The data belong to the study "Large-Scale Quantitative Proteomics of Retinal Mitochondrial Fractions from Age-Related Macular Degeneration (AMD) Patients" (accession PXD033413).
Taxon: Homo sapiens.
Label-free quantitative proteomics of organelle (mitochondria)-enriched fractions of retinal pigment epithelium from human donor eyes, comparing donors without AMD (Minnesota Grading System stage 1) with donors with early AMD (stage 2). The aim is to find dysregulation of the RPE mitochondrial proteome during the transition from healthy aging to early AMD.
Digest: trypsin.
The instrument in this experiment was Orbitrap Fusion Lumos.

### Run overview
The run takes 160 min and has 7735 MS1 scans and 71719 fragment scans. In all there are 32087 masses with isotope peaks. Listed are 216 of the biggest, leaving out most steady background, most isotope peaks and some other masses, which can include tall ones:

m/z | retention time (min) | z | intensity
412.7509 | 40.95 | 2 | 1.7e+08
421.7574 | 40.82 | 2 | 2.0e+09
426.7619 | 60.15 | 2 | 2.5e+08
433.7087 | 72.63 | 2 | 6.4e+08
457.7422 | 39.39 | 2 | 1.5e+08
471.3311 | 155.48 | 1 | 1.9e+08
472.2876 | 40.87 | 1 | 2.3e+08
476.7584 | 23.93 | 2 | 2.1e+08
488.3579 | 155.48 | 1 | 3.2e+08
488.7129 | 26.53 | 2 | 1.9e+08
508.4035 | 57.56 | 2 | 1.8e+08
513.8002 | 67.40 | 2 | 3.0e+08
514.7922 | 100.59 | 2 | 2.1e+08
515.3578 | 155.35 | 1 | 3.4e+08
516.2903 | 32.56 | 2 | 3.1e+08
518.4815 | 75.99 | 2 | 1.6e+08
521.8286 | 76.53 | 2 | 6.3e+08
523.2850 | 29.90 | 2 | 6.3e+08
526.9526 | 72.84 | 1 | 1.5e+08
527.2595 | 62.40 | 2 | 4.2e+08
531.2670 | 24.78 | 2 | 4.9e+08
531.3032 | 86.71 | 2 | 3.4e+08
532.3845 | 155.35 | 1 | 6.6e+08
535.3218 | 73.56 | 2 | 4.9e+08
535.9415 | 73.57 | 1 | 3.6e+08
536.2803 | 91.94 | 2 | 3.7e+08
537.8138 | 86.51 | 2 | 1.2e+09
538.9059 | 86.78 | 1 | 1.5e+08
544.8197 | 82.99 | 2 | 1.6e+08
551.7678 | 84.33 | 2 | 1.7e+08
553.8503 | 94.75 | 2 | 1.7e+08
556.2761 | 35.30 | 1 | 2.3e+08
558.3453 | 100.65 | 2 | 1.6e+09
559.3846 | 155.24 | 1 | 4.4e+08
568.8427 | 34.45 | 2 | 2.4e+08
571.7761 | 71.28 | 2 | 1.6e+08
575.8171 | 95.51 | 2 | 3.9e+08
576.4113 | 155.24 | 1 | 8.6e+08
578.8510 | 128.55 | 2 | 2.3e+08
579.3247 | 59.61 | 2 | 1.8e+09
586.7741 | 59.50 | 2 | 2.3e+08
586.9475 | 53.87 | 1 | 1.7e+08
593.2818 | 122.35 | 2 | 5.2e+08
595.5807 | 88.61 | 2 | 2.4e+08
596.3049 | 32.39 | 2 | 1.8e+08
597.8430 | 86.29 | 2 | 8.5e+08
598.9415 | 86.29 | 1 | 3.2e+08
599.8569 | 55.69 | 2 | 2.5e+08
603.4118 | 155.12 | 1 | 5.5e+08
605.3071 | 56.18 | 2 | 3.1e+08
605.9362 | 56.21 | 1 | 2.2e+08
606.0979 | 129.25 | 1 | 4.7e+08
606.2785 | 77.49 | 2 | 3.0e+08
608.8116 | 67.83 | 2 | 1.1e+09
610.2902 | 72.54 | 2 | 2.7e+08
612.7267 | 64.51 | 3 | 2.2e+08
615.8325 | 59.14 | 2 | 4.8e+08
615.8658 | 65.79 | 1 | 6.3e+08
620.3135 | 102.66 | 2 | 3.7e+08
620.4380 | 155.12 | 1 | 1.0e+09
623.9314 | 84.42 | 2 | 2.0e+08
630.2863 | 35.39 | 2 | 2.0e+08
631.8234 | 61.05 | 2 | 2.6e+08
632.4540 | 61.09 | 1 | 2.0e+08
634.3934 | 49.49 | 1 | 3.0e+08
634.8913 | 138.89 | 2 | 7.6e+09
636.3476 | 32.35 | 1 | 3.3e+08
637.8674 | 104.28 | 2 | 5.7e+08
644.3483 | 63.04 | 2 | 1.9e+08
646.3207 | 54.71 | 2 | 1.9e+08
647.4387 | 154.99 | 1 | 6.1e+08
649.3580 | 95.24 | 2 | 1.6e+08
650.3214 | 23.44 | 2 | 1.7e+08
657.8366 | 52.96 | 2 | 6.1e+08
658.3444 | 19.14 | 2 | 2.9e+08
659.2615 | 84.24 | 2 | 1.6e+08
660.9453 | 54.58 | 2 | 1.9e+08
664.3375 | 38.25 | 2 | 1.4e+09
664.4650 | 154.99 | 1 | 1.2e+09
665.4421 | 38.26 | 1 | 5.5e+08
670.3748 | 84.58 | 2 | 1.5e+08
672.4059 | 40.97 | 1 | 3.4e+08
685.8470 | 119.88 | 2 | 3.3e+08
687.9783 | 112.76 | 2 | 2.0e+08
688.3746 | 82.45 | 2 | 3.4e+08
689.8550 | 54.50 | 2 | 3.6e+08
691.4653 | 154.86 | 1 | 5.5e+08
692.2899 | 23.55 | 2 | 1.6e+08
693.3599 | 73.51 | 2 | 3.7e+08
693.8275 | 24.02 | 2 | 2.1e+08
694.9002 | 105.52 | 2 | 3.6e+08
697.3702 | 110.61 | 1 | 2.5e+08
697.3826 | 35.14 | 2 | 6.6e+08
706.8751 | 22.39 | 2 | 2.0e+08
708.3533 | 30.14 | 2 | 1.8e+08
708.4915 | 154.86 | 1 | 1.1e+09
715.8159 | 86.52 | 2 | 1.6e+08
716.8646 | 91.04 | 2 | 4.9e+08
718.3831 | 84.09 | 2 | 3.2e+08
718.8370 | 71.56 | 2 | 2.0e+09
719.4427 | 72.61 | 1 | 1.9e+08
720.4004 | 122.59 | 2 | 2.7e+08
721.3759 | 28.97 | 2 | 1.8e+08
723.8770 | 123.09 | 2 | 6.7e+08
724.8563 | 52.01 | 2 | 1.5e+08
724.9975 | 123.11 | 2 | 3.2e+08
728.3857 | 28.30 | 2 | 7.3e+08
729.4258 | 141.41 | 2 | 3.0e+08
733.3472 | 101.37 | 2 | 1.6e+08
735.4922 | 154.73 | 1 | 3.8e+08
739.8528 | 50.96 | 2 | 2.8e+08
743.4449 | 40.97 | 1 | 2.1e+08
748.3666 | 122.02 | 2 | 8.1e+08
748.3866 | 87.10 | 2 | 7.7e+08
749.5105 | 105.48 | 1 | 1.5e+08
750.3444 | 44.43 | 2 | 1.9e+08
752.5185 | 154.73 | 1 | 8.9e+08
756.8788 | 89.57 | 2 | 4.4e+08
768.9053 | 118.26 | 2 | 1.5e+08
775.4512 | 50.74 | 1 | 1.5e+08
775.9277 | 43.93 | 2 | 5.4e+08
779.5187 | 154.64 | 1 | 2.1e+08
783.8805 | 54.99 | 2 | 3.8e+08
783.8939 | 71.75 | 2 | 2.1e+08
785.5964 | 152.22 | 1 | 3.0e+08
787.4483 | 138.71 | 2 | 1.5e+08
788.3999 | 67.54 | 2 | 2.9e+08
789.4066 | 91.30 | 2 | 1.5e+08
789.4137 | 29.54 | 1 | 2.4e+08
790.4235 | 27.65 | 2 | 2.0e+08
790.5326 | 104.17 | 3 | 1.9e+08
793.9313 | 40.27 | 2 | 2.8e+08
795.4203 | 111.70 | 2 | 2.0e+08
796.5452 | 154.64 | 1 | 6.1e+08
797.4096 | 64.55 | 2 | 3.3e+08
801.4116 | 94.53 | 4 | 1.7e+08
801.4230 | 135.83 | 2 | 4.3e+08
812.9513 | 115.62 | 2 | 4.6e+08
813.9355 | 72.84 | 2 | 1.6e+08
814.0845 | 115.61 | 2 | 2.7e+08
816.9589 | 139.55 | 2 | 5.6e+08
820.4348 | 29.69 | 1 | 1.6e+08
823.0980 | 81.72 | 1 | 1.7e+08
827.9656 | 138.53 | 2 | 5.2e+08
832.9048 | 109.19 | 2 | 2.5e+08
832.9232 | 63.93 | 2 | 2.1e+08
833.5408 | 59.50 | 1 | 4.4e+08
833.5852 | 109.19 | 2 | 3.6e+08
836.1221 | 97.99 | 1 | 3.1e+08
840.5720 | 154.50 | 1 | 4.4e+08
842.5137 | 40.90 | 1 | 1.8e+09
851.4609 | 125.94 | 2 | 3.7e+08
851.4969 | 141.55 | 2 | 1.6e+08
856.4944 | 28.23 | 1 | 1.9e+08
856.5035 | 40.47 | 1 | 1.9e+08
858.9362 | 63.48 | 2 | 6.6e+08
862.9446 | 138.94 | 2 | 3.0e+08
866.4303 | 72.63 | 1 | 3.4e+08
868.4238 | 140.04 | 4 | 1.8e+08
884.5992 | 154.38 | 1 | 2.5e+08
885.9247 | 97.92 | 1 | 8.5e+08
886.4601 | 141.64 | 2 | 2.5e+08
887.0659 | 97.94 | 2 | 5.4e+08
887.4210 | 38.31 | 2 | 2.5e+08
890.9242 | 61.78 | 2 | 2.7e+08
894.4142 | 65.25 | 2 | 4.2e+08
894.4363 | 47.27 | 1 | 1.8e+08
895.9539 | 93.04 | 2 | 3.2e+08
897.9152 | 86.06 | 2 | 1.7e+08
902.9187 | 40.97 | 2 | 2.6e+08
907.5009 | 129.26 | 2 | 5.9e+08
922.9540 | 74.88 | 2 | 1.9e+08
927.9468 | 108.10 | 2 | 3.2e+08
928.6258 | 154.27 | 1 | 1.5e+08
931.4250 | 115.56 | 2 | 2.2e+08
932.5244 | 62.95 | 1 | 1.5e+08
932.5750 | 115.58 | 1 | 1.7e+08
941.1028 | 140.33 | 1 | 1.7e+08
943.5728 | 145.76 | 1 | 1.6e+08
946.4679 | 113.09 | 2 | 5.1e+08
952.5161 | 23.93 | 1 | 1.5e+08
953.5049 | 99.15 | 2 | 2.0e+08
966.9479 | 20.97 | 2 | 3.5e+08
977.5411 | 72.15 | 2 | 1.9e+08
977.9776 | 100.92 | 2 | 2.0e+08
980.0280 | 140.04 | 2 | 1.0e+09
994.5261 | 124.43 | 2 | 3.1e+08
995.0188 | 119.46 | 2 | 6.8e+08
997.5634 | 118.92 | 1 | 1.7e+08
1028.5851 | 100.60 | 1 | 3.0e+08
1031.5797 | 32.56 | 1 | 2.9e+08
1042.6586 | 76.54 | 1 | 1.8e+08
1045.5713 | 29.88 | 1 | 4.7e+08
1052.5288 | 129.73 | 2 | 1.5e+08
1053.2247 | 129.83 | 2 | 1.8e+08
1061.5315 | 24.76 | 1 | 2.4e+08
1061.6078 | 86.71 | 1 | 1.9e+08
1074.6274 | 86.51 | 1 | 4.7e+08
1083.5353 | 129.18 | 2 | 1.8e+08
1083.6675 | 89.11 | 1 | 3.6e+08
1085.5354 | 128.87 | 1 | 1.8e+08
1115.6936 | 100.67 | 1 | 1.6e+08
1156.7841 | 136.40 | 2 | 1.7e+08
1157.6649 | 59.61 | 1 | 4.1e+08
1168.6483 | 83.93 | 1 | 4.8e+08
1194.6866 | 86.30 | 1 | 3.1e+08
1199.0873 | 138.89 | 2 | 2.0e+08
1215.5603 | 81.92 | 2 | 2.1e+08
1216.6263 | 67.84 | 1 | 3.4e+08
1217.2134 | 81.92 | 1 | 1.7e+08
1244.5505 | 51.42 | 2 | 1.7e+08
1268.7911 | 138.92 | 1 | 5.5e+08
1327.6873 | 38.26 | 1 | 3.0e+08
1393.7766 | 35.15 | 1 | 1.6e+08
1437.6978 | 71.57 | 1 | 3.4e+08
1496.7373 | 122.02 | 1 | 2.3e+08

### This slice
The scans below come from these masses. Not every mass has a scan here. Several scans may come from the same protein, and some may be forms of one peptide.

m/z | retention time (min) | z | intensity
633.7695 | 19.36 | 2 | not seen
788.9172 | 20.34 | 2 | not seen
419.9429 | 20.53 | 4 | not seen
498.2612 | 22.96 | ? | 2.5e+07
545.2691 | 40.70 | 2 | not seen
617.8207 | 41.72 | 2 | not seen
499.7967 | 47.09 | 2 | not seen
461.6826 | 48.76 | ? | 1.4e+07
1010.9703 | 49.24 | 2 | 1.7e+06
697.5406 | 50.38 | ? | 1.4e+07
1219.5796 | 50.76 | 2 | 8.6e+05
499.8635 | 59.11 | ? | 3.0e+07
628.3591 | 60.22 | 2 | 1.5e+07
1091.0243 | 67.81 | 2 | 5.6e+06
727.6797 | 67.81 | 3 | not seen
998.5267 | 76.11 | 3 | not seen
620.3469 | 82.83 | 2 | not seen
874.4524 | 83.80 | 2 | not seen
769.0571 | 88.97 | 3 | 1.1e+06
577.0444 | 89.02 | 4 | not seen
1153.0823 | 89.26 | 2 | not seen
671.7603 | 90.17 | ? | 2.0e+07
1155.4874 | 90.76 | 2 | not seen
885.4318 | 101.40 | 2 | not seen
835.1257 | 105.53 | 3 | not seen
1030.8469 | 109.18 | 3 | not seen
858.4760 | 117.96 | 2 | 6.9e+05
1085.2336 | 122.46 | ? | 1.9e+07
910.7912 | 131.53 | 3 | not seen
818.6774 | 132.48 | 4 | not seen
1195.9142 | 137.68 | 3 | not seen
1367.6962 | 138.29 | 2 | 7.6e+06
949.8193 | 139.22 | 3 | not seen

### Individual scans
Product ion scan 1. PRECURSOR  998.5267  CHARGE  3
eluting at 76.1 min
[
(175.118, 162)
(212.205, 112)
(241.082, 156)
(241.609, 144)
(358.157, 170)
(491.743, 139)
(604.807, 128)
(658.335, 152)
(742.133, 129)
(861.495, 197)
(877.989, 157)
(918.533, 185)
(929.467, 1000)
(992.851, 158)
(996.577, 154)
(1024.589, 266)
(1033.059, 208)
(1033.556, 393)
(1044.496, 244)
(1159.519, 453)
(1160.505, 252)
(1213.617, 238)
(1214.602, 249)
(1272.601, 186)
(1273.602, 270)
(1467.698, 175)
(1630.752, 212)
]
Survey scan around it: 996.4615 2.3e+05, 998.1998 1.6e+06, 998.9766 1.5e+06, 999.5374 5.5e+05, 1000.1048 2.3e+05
What each peak is:
mz,ion
175.12,y1
861.50,b15²⁺
929.47,y8
992.85,parent-NH3³⁺
996.58,a9
1024.59,b9
1033.06,b18²⁺
1033.56,b18²⁺ isotope
1044.50,y9
1159.52,y10
1272.60,y11
1273.60,y11 isotope
Peptide call: LNRPLTLSEKIVYGHLDDPASQEIER
Reliability: 60%

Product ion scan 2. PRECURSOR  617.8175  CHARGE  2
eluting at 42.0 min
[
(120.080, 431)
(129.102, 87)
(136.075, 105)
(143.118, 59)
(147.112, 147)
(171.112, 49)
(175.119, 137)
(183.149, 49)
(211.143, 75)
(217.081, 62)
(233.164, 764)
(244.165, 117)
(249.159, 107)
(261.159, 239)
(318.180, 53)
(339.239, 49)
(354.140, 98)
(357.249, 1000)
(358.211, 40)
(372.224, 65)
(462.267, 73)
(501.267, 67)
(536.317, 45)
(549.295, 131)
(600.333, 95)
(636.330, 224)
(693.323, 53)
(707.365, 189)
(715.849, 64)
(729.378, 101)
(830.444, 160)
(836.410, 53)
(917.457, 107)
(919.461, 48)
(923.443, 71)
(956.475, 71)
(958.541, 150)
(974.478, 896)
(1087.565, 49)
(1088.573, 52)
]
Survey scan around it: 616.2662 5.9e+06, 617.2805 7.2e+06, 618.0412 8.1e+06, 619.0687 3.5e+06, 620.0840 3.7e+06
What each peak is:
mz,ion
120.08,Imm-F
129.10,y1-H2O
143.12,int LG-CO
147.11,y1
171.11,int LG
233.16,a2
244.17,y2
261.16,b2
318.18,b3
372.22,y3
501.27,y4
600.33,y5
729.38,y6
917.46,y8
956.48,y9-H2O
974.48,y9
1087.57,y10
1088.57,y10 isotope
Peptide call: FLGSTEVEQPK
Reliability: 99%

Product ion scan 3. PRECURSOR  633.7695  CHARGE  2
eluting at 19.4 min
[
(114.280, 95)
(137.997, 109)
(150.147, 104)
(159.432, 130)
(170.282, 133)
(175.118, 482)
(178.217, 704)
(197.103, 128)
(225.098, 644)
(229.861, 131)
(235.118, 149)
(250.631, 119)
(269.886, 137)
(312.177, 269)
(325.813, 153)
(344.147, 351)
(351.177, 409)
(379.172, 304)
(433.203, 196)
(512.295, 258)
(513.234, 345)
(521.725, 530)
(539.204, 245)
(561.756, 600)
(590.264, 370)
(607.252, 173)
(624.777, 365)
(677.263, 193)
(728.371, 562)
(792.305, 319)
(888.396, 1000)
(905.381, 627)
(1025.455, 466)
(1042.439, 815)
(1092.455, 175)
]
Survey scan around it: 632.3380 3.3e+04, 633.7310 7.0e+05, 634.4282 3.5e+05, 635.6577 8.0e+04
What each peak is:
mz,ion
175.12,y1
197.10,a2
225.10,b2
344.15,b3-H2O
433.20,y3
521.73,y8²⁺
590.26,b5
792.31,y6
905.38,y7
1042.44,y8
Peptide call: SHHLDEDEER
Reliability: 99%
Likely interfering peptide: SGPHC(+57.02)SESIHR (2+, m/z 633.78): y2 312.18, b4 379.17, y4 512.30, b5 539.20, y6 728.37, y7 888.40, y8 1025.46, b10 1092.46

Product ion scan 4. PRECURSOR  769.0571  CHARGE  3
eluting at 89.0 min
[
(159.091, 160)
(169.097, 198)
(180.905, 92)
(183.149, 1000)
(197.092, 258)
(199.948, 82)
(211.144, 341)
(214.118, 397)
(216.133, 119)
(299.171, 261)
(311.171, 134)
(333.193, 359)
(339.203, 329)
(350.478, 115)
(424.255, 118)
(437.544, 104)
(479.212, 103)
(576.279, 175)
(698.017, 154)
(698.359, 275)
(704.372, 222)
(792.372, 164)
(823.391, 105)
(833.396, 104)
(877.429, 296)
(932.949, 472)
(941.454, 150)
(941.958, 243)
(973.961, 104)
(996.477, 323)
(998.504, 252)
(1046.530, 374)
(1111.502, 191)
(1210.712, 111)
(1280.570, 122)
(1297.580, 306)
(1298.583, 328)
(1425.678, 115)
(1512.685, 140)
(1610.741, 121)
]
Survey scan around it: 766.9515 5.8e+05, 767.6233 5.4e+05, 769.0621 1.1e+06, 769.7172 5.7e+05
What each peak is:
mz,ion
159.09,Imm-W
183.15,int PI-CO
197.09,b2-NH3
211.14,int PI
214.12,b2
216.13,int SK
299.17,int IQG
311.17,b3
333.19,y2
339.20,int PIQ
424.26,b4
576.28,y4
698.02,y17³⁺
704.37,y5
792.37,y12²⁺
877.43,y14²⁺
932.95,y15-NH3²⁺
941.45,y15²⁺
941.96,y15²⁺ isotope
996.48,y7
1046.53,y17²⁺
1111.50,y8
1280.57,y9-NH3
1297.58,y9
1298.58,y9 isotope
1425.68,y10
Peptide call: VNPIQGLASKWDYEKNEWK
Reliability: 99%

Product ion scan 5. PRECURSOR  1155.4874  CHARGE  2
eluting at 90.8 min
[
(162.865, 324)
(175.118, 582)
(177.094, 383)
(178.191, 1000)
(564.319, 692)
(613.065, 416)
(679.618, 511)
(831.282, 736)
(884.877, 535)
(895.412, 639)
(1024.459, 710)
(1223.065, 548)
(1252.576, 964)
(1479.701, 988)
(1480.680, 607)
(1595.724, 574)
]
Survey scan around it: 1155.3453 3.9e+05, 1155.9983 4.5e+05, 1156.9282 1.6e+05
What each peak is:
mz,ion
175.12,y1
564.32,y4
831.28,b7
895.41,y7
1024.46,y8
1252.58,y10
1479.70,y13
Peptide call: (-17.03)-QMDDDKDGGIEVEESDEFIR
Reliability: 90%

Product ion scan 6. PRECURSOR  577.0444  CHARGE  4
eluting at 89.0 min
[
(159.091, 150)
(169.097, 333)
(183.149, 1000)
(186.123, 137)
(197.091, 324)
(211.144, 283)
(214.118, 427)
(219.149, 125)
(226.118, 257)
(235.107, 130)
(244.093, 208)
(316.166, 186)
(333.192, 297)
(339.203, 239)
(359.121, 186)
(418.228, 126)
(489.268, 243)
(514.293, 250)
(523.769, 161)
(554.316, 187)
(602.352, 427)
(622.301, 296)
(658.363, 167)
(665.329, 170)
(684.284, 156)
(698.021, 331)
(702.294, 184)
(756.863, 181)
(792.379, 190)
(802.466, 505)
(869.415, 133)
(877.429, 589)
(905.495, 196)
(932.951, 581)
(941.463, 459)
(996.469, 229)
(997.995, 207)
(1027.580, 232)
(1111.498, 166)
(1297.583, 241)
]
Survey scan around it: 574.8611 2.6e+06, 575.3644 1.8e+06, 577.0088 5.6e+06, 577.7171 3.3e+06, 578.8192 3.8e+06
Same neutral mass as scan 4, in a different charge state and at about the same time. The peaks in common include scan 4's y2, y7, y8, y9, y12²⁺, y14²⁺, y15²⁺ and y17³⁺.
What each peak is:
mz,ion
159.09,Imm-W
183.15,int PI-CO
186.12,a2
197.09,b2-NH3
211.14,int PI
214.12,b2
244.09,int NE
316.17,y2-NH3
333.19,y2
339.20,int PIQ
523.77,y17⁴⁺
698.02,y17³⁺
756.86,y11²⁺
792.38,y12²⁺
877.43,y14²⁺
932.95,y15-NH3²⁺
941.46,y15²⁺
996.47,y7
998.00,y16²⁺
1111.50,y8
1297.58,y9
Peptide call: VNPIQGLASKWDYEKNEWK
Reliability: 99%

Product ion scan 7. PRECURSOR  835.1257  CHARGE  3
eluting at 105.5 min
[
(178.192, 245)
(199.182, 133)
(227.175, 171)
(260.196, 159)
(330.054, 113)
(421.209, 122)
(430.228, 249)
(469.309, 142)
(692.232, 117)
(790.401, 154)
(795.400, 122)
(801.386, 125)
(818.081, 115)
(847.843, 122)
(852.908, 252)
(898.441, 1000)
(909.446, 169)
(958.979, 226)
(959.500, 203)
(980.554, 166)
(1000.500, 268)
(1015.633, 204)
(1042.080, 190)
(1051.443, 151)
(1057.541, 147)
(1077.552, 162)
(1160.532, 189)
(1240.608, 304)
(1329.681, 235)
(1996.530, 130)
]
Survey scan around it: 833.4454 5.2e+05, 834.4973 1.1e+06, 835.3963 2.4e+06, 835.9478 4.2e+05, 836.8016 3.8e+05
What each peak is:
mz,ion
260.20,y2
421.21,b4
795.40,b15²⁺
852.91,b16²⁺
909.45,b17²⁺
958.98,b18²⁺
1000.50,b19-H2O²⁺
1015.63,y9
1042.08,y19²⁺
1057.54,b20-NH3²⁺
Peptide call: LGYSPLHQAAQQGHTDIVTLLLK
Reliability: 90%

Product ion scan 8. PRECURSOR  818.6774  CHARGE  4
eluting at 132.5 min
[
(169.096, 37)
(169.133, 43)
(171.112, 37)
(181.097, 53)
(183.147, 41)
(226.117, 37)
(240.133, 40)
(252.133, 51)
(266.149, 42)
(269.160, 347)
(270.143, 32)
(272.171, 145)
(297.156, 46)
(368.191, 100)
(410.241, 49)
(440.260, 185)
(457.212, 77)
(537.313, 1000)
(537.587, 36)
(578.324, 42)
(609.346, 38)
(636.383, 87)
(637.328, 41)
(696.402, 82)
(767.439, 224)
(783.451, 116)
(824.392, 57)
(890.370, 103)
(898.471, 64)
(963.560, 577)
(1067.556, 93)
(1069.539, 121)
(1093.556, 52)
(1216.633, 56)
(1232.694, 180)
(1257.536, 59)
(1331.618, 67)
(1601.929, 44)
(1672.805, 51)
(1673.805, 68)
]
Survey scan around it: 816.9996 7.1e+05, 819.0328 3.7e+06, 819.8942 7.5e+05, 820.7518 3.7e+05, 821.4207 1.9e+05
What each peak is:
mz,ion
169.10,int PA
171.11,int GL
226.12,int GAP
240.13,int PAA
252.13,int PTA-H2O
266.15,int PPA
269.16,y5²⁺
270.14,int PTA
272.17,y2
297.16,int PAAG
368.19,int PAAGA
410.24,int PAAGL
440.26,y4
457.21,int PLMD
537.31,y5
636.38,y6
696.40,b8
767.44,b9
783.45,y7
898.47,y8
963.56,b11
1069.54,y10
1093.56,b24-NH3²⁺
1232.69,b14
1672.81,y15
1673.81,y15 isotope
Peptide call: KPAAGLSAAPVPTAPAAGAPLMDFGNDFVPPAPR
Reliability: 90%

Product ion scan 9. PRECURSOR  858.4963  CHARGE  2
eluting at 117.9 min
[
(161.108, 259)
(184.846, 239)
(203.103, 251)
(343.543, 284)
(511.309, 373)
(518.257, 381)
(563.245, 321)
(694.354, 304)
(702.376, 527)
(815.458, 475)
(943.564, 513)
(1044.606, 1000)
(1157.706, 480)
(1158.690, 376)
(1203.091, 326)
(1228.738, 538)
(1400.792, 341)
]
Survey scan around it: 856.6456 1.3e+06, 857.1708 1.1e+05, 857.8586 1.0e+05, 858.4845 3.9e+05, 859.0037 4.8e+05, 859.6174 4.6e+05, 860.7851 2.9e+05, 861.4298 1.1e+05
What each peak is:
mz,ion
203.10,b2
518.26,y6
702.38,y8
815.46,y9
943.56,y10
1044.61,y11
1157.71,y12
1228.74,y13
1400.79,y15
Peptide call: TTLTAAITKILAEGGGAK
Reliability: 99%

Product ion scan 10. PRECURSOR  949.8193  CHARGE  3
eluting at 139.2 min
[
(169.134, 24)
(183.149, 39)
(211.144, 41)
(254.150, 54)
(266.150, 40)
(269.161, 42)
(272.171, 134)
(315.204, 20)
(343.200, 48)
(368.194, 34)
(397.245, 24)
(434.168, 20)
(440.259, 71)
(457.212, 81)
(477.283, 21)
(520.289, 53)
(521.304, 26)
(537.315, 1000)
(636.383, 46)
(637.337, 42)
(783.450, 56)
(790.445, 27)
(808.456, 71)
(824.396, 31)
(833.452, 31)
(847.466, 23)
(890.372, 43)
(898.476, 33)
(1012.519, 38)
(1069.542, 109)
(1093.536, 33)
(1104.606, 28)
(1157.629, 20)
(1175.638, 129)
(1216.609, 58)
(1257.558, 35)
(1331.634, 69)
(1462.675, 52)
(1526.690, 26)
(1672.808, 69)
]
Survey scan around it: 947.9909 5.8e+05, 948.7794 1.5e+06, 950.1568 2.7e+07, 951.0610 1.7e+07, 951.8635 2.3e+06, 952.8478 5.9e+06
Compared with scan 8, this peptide measures about 424.24 Da lighter. Shared peaks include scan 8's y2, y5, y5²⁺, y7, y8, y10 and y15. Shifted by that mass: that scan's b9 to 343.20 (b4 here), b14 to 808.46 (b9 here).
What each peak is:
mz,ion
183.15,int PL-CO
211.14,int PL
254.15,b3-H2O
266.15,int PPA
269.16,y5²⁺
272.17,y2
315.20,a4
343.20,b4
368.19,int PAAGA
434.17,int DFGN
457.21,int PLMD
520.29,y5-NH3
521.30,b6-H2O
537.32,y5
783.45,y7
790.45,b9-H2O
808.46,b9
898.48,y8
1012.52,y9
1069.54,y10
1104.61,b13
1157.63,b14-H2O
1175.64,b14
1216.61,y11
1331.63,y12
1462.68,y13
1672.81,y15
Peptide call: LSAAPVPTAPAAGAPLMDFGNDFVPPAPR
Reliability: 99%

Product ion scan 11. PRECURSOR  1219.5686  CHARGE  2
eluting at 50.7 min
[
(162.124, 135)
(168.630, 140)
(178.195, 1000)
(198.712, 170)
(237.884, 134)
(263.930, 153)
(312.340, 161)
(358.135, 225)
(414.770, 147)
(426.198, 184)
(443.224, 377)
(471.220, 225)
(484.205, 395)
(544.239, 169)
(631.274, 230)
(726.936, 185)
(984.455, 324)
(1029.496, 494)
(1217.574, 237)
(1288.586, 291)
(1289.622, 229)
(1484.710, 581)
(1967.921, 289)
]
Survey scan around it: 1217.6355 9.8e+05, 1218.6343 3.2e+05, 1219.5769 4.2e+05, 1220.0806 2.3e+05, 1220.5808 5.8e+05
What each peak is:
mz,ion
358.14,b4
443.22,a5
471.22,b5
484.21,int PEEQ
544.24,y5
631.27,y6
984.46,y19²⁺
1029.50,y10
1217.57,y12
1288.59,y13
1484.71,y15
1967.92,y19
Peptide call: AGDNIPEEQPVASTPTTVSD(-18.01)GENK
Reliability: 30%

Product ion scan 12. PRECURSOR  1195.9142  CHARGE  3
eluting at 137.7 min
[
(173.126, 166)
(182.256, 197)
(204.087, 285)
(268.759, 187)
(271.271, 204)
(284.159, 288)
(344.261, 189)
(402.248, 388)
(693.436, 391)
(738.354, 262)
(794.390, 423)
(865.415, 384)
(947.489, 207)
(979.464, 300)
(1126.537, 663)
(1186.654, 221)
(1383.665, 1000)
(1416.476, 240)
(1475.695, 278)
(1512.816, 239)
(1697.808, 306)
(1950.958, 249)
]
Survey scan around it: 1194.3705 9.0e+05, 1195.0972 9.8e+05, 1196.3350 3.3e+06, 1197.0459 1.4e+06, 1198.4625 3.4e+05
What each peak is:
mz,ion
173.13,a2
402.25,y3
794.39,y6
865.42,y7
979.46,y8
1126.54,y9
1383.67,y12
1697.81,y14
Peptide call: VTVSGSPTEKETEEITSLWQGSLFNANYDVQR
Reliability: 60%

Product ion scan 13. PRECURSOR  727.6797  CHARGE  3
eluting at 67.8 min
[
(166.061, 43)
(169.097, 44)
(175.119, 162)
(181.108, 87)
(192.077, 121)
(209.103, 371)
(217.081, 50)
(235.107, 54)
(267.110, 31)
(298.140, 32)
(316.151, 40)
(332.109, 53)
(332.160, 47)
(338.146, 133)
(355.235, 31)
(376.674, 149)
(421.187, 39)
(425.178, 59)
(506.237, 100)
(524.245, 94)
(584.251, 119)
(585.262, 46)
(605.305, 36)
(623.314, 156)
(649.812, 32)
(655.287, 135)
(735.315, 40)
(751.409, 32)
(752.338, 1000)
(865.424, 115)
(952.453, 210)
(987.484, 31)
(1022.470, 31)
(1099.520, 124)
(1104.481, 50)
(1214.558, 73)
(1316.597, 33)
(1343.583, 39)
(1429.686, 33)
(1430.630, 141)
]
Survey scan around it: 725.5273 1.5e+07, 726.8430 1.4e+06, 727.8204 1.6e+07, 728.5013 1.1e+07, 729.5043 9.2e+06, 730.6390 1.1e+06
What each peak is:
mz,ion
169.10,int PA
175.12,y1
181.11,a2
209.10,b2
217.08,int ES
235.11,int FS
267.11,int HE
298.14,int ESV-H2O
316.15,int ESV
332.11,int SED
332.16,int PAY
338.15,b3
376.67,y6²⁺
421.19,y3
425.18,b4
506.24,b5-H2O
524.25,b5
584.25,y4
605.31,b6-H2O
623.31,b6
655.29,y5
735.32,y6-NH3
751.41,b7
752.34,y6
865.42,y7
952.45,y8
1099.52,y9
1214.56,y10
1316.60,b12
1343.58,y11
1429.69,b13
1430.63,y12
Peptide call: AHESVVKSEDFSLPAYMDR
Reliability: 99%

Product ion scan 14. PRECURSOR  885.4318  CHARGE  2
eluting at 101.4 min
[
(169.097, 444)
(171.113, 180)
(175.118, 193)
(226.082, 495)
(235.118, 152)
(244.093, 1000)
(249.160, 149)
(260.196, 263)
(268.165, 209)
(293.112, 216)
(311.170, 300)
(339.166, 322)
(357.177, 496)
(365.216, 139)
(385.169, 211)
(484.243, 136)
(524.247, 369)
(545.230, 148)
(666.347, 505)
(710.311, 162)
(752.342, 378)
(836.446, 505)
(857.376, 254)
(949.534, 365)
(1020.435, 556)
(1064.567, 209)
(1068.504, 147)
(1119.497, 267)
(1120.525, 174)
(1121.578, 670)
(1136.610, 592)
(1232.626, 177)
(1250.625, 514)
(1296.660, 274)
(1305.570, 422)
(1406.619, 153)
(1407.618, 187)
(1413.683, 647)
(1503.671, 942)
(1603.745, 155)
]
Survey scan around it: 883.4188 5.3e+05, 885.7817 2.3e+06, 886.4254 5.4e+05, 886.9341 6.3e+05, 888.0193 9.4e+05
What each peak is:
mz,ion
171.11,int LG
226.08,b2-H2O
244.09,b2
260.20,y2
293.11,int YE
339.17,b3-H2O
357.18,b3
666.35,y6
836.45,y8
949.53,y9
1064.57,y10
1121.58,y11
1232.63,y12-H2O
1250.63,y12
1413.68,y13
Peptide call: ENIYEGDLGLGGYELK
Reliability: 99%
Likely interfering peptide: APVPTGEVYFADSFDR (2+, m/z 885.92): b2 169.10, y1 175.12, b3 268.17, b4 365.22, y4 524.25, y6 710.31, y7 857.38, y8 1020.44, y11 1305.57, y12 1406.62, y13 1503.67

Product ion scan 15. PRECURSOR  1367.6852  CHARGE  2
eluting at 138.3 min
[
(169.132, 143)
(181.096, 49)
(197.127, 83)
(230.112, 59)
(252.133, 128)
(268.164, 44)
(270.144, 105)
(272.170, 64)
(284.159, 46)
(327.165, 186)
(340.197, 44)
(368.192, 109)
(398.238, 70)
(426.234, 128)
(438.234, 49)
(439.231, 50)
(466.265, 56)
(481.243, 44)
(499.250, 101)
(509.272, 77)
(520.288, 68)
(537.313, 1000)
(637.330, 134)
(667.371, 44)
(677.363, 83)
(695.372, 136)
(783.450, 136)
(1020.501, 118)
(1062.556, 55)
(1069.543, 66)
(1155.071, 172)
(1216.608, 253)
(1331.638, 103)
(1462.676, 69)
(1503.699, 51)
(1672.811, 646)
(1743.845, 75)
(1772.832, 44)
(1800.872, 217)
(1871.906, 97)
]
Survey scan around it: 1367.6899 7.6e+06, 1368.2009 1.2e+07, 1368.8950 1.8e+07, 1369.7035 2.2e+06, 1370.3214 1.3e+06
Against scan 10, the neutral mass is about 113.08 Da lighter. Shared peaks include scan 10's y2, y5, y7, y10, y11, y12, y13 and y15. Shifted by that mass: that scan's b4 to 230.11 (b3 here), b9 to 695.37 (b8 here), b14 to 1062.56 (b13 here).
What each peak is:
mz,ion
169.13,int PV-CO
197.13,int PV
230.11,b3
252.13,int PTA-H2O
268.16,int APV
270.14,int PTA
272.17,y2
327.17,b4
368.19,int PAAGA
398.24,a5
426.23,b5
438.23,int PTAPA
466.27,int PVPTA
509.27,int PTAPAA
520.29,y5-NH3
537.31,y5
667.37,a8
677.36,b8-H2O
695.37,b8
783.45,y7
1020.50,y20²⁺
1062.56,b13
1069.54,y10
1155.07,y23²⁺
1216.61,y11
1331.64,y12
1462.68,y13
1672.81,y15
1743.85,y16
1800.87,y17
1871.91,y18
Peptide call: SAAPVPTAPAAGAPLMDFGNDFVPPAPR
Reliability: 99%

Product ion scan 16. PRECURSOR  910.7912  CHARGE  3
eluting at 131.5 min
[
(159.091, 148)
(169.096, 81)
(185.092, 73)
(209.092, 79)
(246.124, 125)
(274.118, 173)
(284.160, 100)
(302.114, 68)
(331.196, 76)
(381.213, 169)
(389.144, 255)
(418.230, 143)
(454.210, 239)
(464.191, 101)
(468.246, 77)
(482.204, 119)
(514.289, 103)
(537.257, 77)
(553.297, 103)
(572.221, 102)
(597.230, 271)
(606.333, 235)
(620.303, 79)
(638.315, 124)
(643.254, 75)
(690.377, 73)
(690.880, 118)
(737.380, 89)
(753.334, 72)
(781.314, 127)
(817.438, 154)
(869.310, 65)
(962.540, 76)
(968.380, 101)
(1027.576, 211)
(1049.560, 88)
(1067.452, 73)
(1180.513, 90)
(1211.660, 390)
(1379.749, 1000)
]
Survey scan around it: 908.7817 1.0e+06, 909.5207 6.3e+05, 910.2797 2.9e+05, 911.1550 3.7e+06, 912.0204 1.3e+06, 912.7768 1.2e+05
What each peak is:
mz,ion
159.09,Imm-W
169.10,int PA
185.09,int PS
209.09,b2
246.12,int SW-CO
274.12,int SW
284.16,int SPV
302.11,int WD
331.20,y3
381.21,int PSPV
389.14,int SWD
418.23,y4
454.21,a4
464.19,b4-H2O
468.25,int PSPVS
482.20,b4
514.29,y11²⁺
553.30,int PSPLSA
597.23,b5
606.33,y13²⁺
690.38,y15²⁺
690.88,y15²⁺ isotope
781.31,b7
817.44,y9
1027.58,y11
1211.66,y13
1379.75,y15
Peptide call: (-17.03)-QPSWDPSPVSSTVPAPSPLSAAAVSPSK
Reliability: 90%

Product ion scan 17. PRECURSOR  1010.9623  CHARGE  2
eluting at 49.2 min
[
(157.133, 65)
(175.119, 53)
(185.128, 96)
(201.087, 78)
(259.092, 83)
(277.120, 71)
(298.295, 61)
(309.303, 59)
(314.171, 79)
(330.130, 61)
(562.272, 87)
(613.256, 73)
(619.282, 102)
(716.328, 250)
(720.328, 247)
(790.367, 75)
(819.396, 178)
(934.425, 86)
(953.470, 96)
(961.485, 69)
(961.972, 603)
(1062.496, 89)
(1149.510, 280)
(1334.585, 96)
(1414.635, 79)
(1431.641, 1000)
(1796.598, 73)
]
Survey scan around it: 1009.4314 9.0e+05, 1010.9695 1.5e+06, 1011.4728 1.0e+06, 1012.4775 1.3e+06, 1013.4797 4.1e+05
What each peak is:
mz,ion
157.13,a2
175.12,y1
185.13,b2
201.09,int AE
259.09,int EE
277.12,int EF
314.17,b3
330.13,int AEE
613.26,int PGQSQD
619.28,y6
716.33,y14²⁺
720.33,y7
819.40,y8
934.43,y9
1062.50,y10
1149.51,y11
1334.59,y13
1414.64,y14-NH3
1431.64,y14
Peptide call: LAEEFPGQSQDVTGGSQDR
Reliability: 99%

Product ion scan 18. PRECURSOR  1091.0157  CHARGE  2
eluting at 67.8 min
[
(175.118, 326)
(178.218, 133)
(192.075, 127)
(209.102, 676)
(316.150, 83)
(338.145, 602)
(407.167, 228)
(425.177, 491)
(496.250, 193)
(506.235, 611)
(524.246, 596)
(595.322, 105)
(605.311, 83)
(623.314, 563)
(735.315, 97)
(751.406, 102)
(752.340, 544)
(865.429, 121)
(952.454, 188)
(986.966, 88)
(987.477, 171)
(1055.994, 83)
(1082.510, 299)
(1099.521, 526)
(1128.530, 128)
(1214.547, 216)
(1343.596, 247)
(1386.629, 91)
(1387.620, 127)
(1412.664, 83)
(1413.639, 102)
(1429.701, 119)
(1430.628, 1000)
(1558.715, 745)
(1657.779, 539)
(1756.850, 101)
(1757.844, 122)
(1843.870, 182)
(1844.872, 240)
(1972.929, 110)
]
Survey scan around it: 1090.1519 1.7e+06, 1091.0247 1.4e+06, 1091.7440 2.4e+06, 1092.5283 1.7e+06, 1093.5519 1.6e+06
The same neutral mass as scan 13, in a different charge state and at about the same time. Shared peaks include that scan's y1, y6, y7, y8, y9, y10, y11 and y12.
What each peak is:
mz,ion
175.12,y1
209.10,b2
316.15,int ESV
338.15,b3
407.17,b4-H2O
425.18,b4
496.25,a5
506.24,b5-H2O
524.25,b5
595.32,a6
623.31,b6
735.32,y6-NH3
751.41,b7
752.34,y6
865.43,y7
952.45,y8
986.97,y17²⁺
1082.51,b10
1099.52,y9
1214.55,y10
1343.60,y11
1412.66,b13-NH3
1429.70,b13
1430.63,y12
1558.72,y13
1657.78,y14
1756.85,y15
1757.84,y15 isotope
1843.87,y16
1844.87,y16 isotope
1972.93,y17
Peptide call: AHESVVKSEDFSLPAYMDR
Reliability: 99%

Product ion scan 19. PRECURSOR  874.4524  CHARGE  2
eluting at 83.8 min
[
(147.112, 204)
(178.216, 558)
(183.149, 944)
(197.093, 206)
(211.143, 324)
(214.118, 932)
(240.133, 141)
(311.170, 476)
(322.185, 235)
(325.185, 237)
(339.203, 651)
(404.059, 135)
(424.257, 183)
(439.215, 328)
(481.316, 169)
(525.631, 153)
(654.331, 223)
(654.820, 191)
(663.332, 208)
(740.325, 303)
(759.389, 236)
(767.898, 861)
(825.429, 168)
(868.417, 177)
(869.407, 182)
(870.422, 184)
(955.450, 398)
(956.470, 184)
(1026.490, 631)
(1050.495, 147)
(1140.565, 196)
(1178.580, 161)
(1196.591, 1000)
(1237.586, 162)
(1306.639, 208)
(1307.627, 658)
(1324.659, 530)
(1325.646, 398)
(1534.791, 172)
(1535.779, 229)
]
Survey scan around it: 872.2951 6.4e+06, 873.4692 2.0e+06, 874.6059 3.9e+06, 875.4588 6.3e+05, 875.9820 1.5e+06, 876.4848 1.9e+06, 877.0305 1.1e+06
Relative to scan 6, this peptide measures about 557.26 Da lighter. Recurring here: scan 6's b2. Moved by the same mass: that scan's y7 to 439.22 (y3 here), y9 to 740.33 (y5 here).
What each peak is:
mz,ion
147.11,y1
183.15,int PI-CO
197.09,b2-NH3
211.14,int PI
214.12,b2
311.17,b3
325.19,int NPI
339.20,int PIQ
424.26,b4
439.22,y3
740.33,y5
759.39,y13-NH3²⁺
767.90,y13²⁺
868.42,y6
955.45,y7
1026.49,y8
1178.58,y10-H2O
1196.59,y10
1306.64,y11-H2O
1307.63,y11-NH3
1324.66,y11
1534.79,y13
Peptide call: VNPIQGLASKWDYEK
Reliability: 99%

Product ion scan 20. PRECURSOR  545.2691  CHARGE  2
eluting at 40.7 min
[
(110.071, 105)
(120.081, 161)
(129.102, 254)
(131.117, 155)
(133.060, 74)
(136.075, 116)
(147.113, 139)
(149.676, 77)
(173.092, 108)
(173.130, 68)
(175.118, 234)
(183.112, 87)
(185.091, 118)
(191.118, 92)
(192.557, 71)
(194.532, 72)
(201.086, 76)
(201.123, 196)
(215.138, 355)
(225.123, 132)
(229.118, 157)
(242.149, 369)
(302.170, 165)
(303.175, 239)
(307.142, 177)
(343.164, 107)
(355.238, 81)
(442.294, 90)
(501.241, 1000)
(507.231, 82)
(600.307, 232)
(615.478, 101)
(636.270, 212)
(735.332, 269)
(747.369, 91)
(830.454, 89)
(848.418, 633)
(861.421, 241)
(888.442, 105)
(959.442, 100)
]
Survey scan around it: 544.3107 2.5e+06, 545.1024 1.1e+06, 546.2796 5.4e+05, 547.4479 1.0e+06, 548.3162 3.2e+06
What each peak is:
mz,ion
120.08,Imm-F
175.12,y1
201.12,a2
229.12,b2
343.16,b3
501.24,y4
600.31,y5
747.37,y6
861.42,y7
Peptide call: LDNFVPNDR
Reliability: 99%

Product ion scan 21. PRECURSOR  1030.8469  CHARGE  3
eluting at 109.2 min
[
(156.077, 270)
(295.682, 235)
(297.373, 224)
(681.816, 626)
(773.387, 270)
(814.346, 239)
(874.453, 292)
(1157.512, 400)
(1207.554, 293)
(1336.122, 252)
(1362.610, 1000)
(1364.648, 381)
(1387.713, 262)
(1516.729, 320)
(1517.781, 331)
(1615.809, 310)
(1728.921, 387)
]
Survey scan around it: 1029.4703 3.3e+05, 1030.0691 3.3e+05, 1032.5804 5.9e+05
What each peak is:
mz,ion
156.08,y1
681.82,y11²⁺
773.39,b7
874.45,b8
1362.61,y11
1387.71,b13
1615.81,b15
1728.92,b16
Peptide call: SRIFPGDTILETGEVIPPMKEFPDQHH
Reliability: 60%

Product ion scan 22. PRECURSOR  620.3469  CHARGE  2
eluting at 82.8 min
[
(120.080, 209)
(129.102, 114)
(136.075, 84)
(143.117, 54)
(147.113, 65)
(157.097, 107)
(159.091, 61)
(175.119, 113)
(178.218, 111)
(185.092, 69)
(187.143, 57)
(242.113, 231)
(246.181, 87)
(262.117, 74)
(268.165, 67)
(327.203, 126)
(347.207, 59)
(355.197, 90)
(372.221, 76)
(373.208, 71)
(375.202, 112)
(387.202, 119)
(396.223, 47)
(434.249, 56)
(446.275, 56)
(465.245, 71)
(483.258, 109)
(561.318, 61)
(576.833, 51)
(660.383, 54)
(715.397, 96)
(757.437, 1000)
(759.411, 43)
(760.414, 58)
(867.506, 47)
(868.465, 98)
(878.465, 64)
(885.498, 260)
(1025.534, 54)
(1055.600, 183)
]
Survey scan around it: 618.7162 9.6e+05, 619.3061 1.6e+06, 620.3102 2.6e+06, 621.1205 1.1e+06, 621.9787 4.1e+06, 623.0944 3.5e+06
What each peak is:
mz,ion
157.10,a2
175.12,y1
185.09,b2
242.11,b3
268.17,int PGL
327.20,a4
355.20,b4
396.22,int PGLQ
465.25,b5-H2O
483.26,b5
561.32,y4
576.83,y10²⁺
660.38,y5
757.44,y6
868.47,y7-NH3
885.50,y7
1055.60,y9
Peptide call: SPGLQPVLC(+57.02)LR
Reliability: 99%
Likely interfering peptide: LTFYALSAPEK (2+, m/z 620.33): y1 147.11, y3 373.21, y7 715.40, y8 878.47, y9 1025.53

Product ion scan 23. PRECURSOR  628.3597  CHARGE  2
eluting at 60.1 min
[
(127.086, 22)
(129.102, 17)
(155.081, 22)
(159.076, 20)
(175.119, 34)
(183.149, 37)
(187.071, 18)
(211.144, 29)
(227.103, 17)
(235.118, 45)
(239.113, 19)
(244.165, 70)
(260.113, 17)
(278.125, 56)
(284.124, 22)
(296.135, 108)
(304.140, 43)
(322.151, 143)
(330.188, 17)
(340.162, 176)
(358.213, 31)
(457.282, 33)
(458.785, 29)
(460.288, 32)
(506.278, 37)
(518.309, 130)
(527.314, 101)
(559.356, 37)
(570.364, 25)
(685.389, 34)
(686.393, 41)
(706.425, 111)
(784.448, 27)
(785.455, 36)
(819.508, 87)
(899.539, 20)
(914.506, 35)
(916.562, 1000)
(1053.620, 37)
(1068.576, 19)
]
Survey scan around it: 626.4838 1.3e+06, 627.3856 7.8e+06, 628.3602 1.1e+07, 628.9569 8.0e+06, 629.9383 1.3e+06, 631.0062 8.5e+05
What each peak is:
mz,ion
175.12,y1
183.15,int PL-CO
211.14,int PL
235.12,int HP
239.11,int TH
322.15,b3-H2O
340.16,b3
358.21,int PLF
457.28,int PLFV
458.79,y8²⁺
460.29,y4
518.31,y9-H2O²⁺
527.31,y9²⁺
559.36,y5
570.36,int PLFVI
706.43,y6
819.51,y7
899.54,y8-NH3
916.56,y8
1053.62,y9
Peptide call: TTHPLFVIATR
Reliability: 99%

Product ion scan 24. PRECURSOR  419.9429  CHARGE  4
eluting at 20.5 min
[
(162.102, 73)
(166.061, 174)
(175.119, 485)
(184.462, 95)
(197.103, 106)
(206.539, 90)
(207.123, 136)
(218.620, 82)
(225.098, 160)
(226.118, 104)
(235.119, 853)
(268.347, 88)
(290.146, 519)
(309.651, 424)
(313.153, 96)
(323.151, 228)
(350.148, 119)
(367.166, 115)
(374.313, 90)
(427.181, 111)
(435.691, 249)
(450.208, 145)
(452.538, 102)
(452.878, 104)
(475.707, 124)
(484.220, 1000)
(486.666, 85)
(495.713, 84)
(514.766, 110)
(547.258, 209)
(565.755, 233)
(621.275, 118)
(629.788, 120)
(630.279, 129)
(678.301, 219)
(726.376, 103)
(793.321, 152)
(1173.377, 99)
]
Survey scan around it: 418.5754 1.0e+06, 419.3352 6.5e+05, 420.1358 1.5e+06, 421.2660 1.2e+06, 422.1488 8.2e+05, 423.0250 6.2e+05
What each peak is:
mz,ion
175.12,y1
197.10,int HS-CO
207.12,a2
225.10,int HS
226.12,int PQ
235.12,b2
290.15,y2
309.65,y5²⁺
313.15,int SPQ
323.15,y8³⁺
350.15,int PHD
367.17,y6²⁺
427.18,y7-NH3²⁺
435.69,y7²⁺
450.21,int HSPQ
452.54,y11³⁺
475.71,y8-NH3²⁺
484.22,y8²⁺
547.26,b5
565.76,y9²⁺
621.28,y10-NH3²⁺
629.79,y10²⁺
678.30,y11²⁺
Peptide call: PHSPQYPHDGRDDR
Reliability: 99%

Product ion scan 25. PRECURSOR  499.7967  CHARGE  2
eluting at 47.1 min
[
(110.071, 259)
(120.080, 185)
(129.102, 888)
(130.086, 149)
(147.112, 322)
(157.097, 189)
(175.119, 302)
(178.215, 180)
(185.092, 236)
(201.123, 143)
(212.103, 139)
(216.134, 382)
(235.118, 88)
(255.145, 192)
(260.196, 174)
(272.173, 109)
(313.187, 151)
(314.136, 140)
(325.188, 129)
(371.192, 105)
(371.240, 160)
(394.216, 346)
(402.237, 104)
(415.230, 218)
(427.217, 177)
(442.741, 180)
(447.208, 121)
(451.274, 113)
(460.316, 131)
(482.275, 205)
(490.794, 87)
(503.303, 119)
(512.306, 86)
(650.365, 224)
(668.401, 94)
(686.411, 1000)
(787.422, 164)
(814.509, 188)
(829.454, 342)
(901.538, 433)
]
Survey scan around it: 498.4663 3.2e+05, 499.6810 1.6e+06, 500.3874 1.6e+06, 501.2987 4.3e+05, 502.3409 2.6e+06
What each peak is:
mz,ion
129.10,y1-H2O
130.09,y1-NH3
147.11,y1
157.10,a2
185.09,b2
260.20,y2
313.19,b3
314.14,int PES
427.22,int PESI
451.27,y8²⁺
460.32,y4
490.79,parent-H2O²⁺
668.40,y6-H2O
686.41,y6
814.51,y7
901.54,y8
Peptide call: PSKPESILK
Reliability: 99%

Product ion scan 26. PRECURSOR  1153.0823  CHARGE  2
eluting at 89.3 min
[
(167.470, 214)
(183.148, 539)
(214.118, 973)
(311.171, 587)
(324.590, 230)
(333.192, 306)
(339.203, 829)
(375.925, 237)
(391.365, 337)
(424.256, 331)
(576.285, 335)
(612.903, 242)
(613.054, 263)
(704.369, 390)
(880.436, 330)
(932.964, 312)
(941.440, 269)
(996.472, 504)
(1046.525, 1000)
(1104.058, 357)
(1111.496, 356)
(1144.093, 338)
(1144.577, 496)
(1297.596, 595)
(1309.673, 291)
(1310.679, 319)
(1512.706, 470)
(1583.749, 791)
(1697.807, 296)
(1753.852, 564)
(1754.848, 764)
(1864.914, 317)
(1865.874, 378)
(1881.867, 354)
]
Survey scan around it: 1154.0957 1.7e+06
The same neutral mass as scan 4, in a different charge state and at about the same time. Recurring here: scan 4's b4, y2, y4, y5, y7, y8, y9 and y17²⁺.
What each peak is:
mz,ion
214.12,b2
311.17,b3
333.19,y2
339.20,int PIQ
424.26,b4
576.29,y4
704.37,y5
996.47,y7
1046.53,y17²⁺
1111.50,y8
1144.09,parent-H2O²⁺
1144.58,parent-NH3²⁺
1297.60,y9
1309.67,b12
1310.68,b12 isotope
1512.71,y11
1583.75,y12
1753.85,y14
1754.85,y14 isotope
Peptide call: VNPIQGLASKWDYEKNEWK
Reliability: 99%

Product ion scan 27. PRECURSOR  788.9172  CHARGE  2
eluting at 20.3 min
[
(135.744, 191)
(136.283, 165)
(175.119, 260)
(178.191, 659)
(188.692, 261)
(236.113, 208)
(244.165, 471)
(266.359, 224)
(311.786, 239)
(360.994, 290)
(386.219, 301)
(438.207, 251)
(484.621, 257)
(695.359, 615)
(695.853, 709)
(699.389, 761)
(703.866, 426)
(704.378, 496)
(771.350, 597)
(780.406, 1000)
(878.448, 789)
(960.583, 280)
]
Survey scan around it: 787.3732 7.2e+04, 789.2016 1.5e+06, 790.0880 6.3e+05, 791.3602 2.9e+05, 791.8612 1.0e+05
What each peak is:
mz,ion
175.12,y1
695.36,y13-NH3²⁺
699.39,y6
703.87,y13²⁺
780.41,parent-NH3²⁺
878.45,b9
Peptide call: AVPGGQRPDNAKPNR
Reliability: 90%

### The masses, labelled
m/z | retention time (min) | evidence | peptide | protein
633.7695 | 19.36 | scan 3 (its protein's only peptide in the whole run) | SHHLDEDEER | KCTD10 (rests on one peptide)
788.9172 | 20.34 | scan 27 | AVPGGQRPDNAKPNR | SLC38A10
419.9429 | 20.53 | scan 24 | PHSPQYPHDGRDDR | TYRP1
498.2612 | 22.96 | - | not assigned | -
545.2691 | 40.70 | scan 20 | LDNFVPNDR | EBP
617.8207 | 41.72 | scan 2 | FLGSTEVEQPK | GULP1
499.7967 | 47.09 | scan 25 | PSKPESILK | MESD
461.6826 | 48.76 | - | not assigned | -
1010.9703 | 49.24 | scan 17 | LAEEFPGQSQDVTGGSQDR | SLC38A10
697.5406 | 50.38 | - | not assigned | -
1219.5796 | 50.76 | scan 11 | AGDNIPEEQPVASTPTTVSD(-18.01)GENK (only a guess) | TMX2, if the peptide is right
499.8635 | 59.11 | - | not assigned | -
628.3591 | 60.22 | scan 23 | TTHPLFVIATR | TYRP1
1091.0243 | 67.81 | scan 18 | AHESVVKSEDFSLPAYMDR | COX4I1
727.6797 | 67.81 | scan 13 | AHESVVKSEDFSLPAYMDR | COX4I1
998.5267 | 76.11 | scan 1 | LNRPLTLSEKIVYGHLDDPASQEIER (uncertain) | ACO2, if the peptide is right
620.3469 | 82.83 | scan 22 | SPGLQPVLC(+57.02)LR | ARHGEF10L
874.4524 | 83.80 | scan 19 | VNPIQGLASKWDYEK | COX4I1
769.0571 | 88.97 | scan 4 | VNPIQGLASKWDYEKNEWK | COX4I1
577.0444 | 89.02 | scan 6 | VNPIQGLASKWDYEKNEWK | COX4I1
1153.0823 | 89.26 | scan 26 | VNPIQGLASKWDYEKNEWK | COX4I1
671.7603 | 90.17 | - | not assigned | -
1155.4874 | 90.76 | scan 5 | (-17.03)-QMDDDKDGGIEVEESDEFIR | STIM2
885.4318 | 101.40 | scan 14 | ENIYEGDLGLGGYELK | SLC9A9
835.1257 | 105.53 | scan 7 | LGYSPLHQAAQQGHTDIVTLLLK | ANK1
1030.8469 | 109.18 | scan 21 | SRIFPGDTILETGEVIPPMKEFPDQHH (uncertain) | NDUFB6, if the peptide is right
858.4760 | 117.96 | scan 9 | TTLTAAITKILAEGGGAK | TUFM
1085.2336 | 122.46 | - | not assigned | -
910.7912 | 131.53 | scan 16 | (-17.03)-QPSWDPSPVSSTVPAPSPLSAAAVSPSK | RTN4
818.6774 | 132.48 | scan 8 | KPAAGLSAAPVPTAPAAGAPLMDFGNDFVPPAPR | RTN4
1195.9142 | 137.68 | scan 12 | VTVSGSPTEKETEEITSLWQGSLFNANYDVQR (uncertain) | MESD, if the peptide is right
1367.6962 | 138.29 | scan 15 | SAAPVPTAPAAGAPLMDFGNDFVPPAPR | RTN4
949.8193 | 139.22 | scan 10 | LSAAPVPTAPAAGAPLMDFGNDFVPPAPR | RTN4

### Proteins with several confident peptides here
- Scans 4, 6, 13, 18, 19 and 26: 3 peptides of Cytochrome c oxidase subunit 4 isoform 1, mitochondrial (COX4I1, P13073). These scans cover residues 23-41 and 150-168 of its 169 residues.
- Scans 8, 10, 15 and 16: 4 peptides of Reticulon-4 (RTN4, Q9NQC3). These scans cover residues 58-91 and 105-132 of its 1192 residues.
- Scans 17 and 27: 2 peptides of Solute carrier family 38 member 10 (SLC38A10, Q9HBR0). These scans cover residues 874-892 and 1025-1039 of its 1119 residues.
- Scans 23 and 24: 2 peptides of 5,6-dihydroxyindole-2-carboxylic acid oxidase (TYRP1, P17643). These scans cover residues 74-87 and 154-164 of its 537 residues.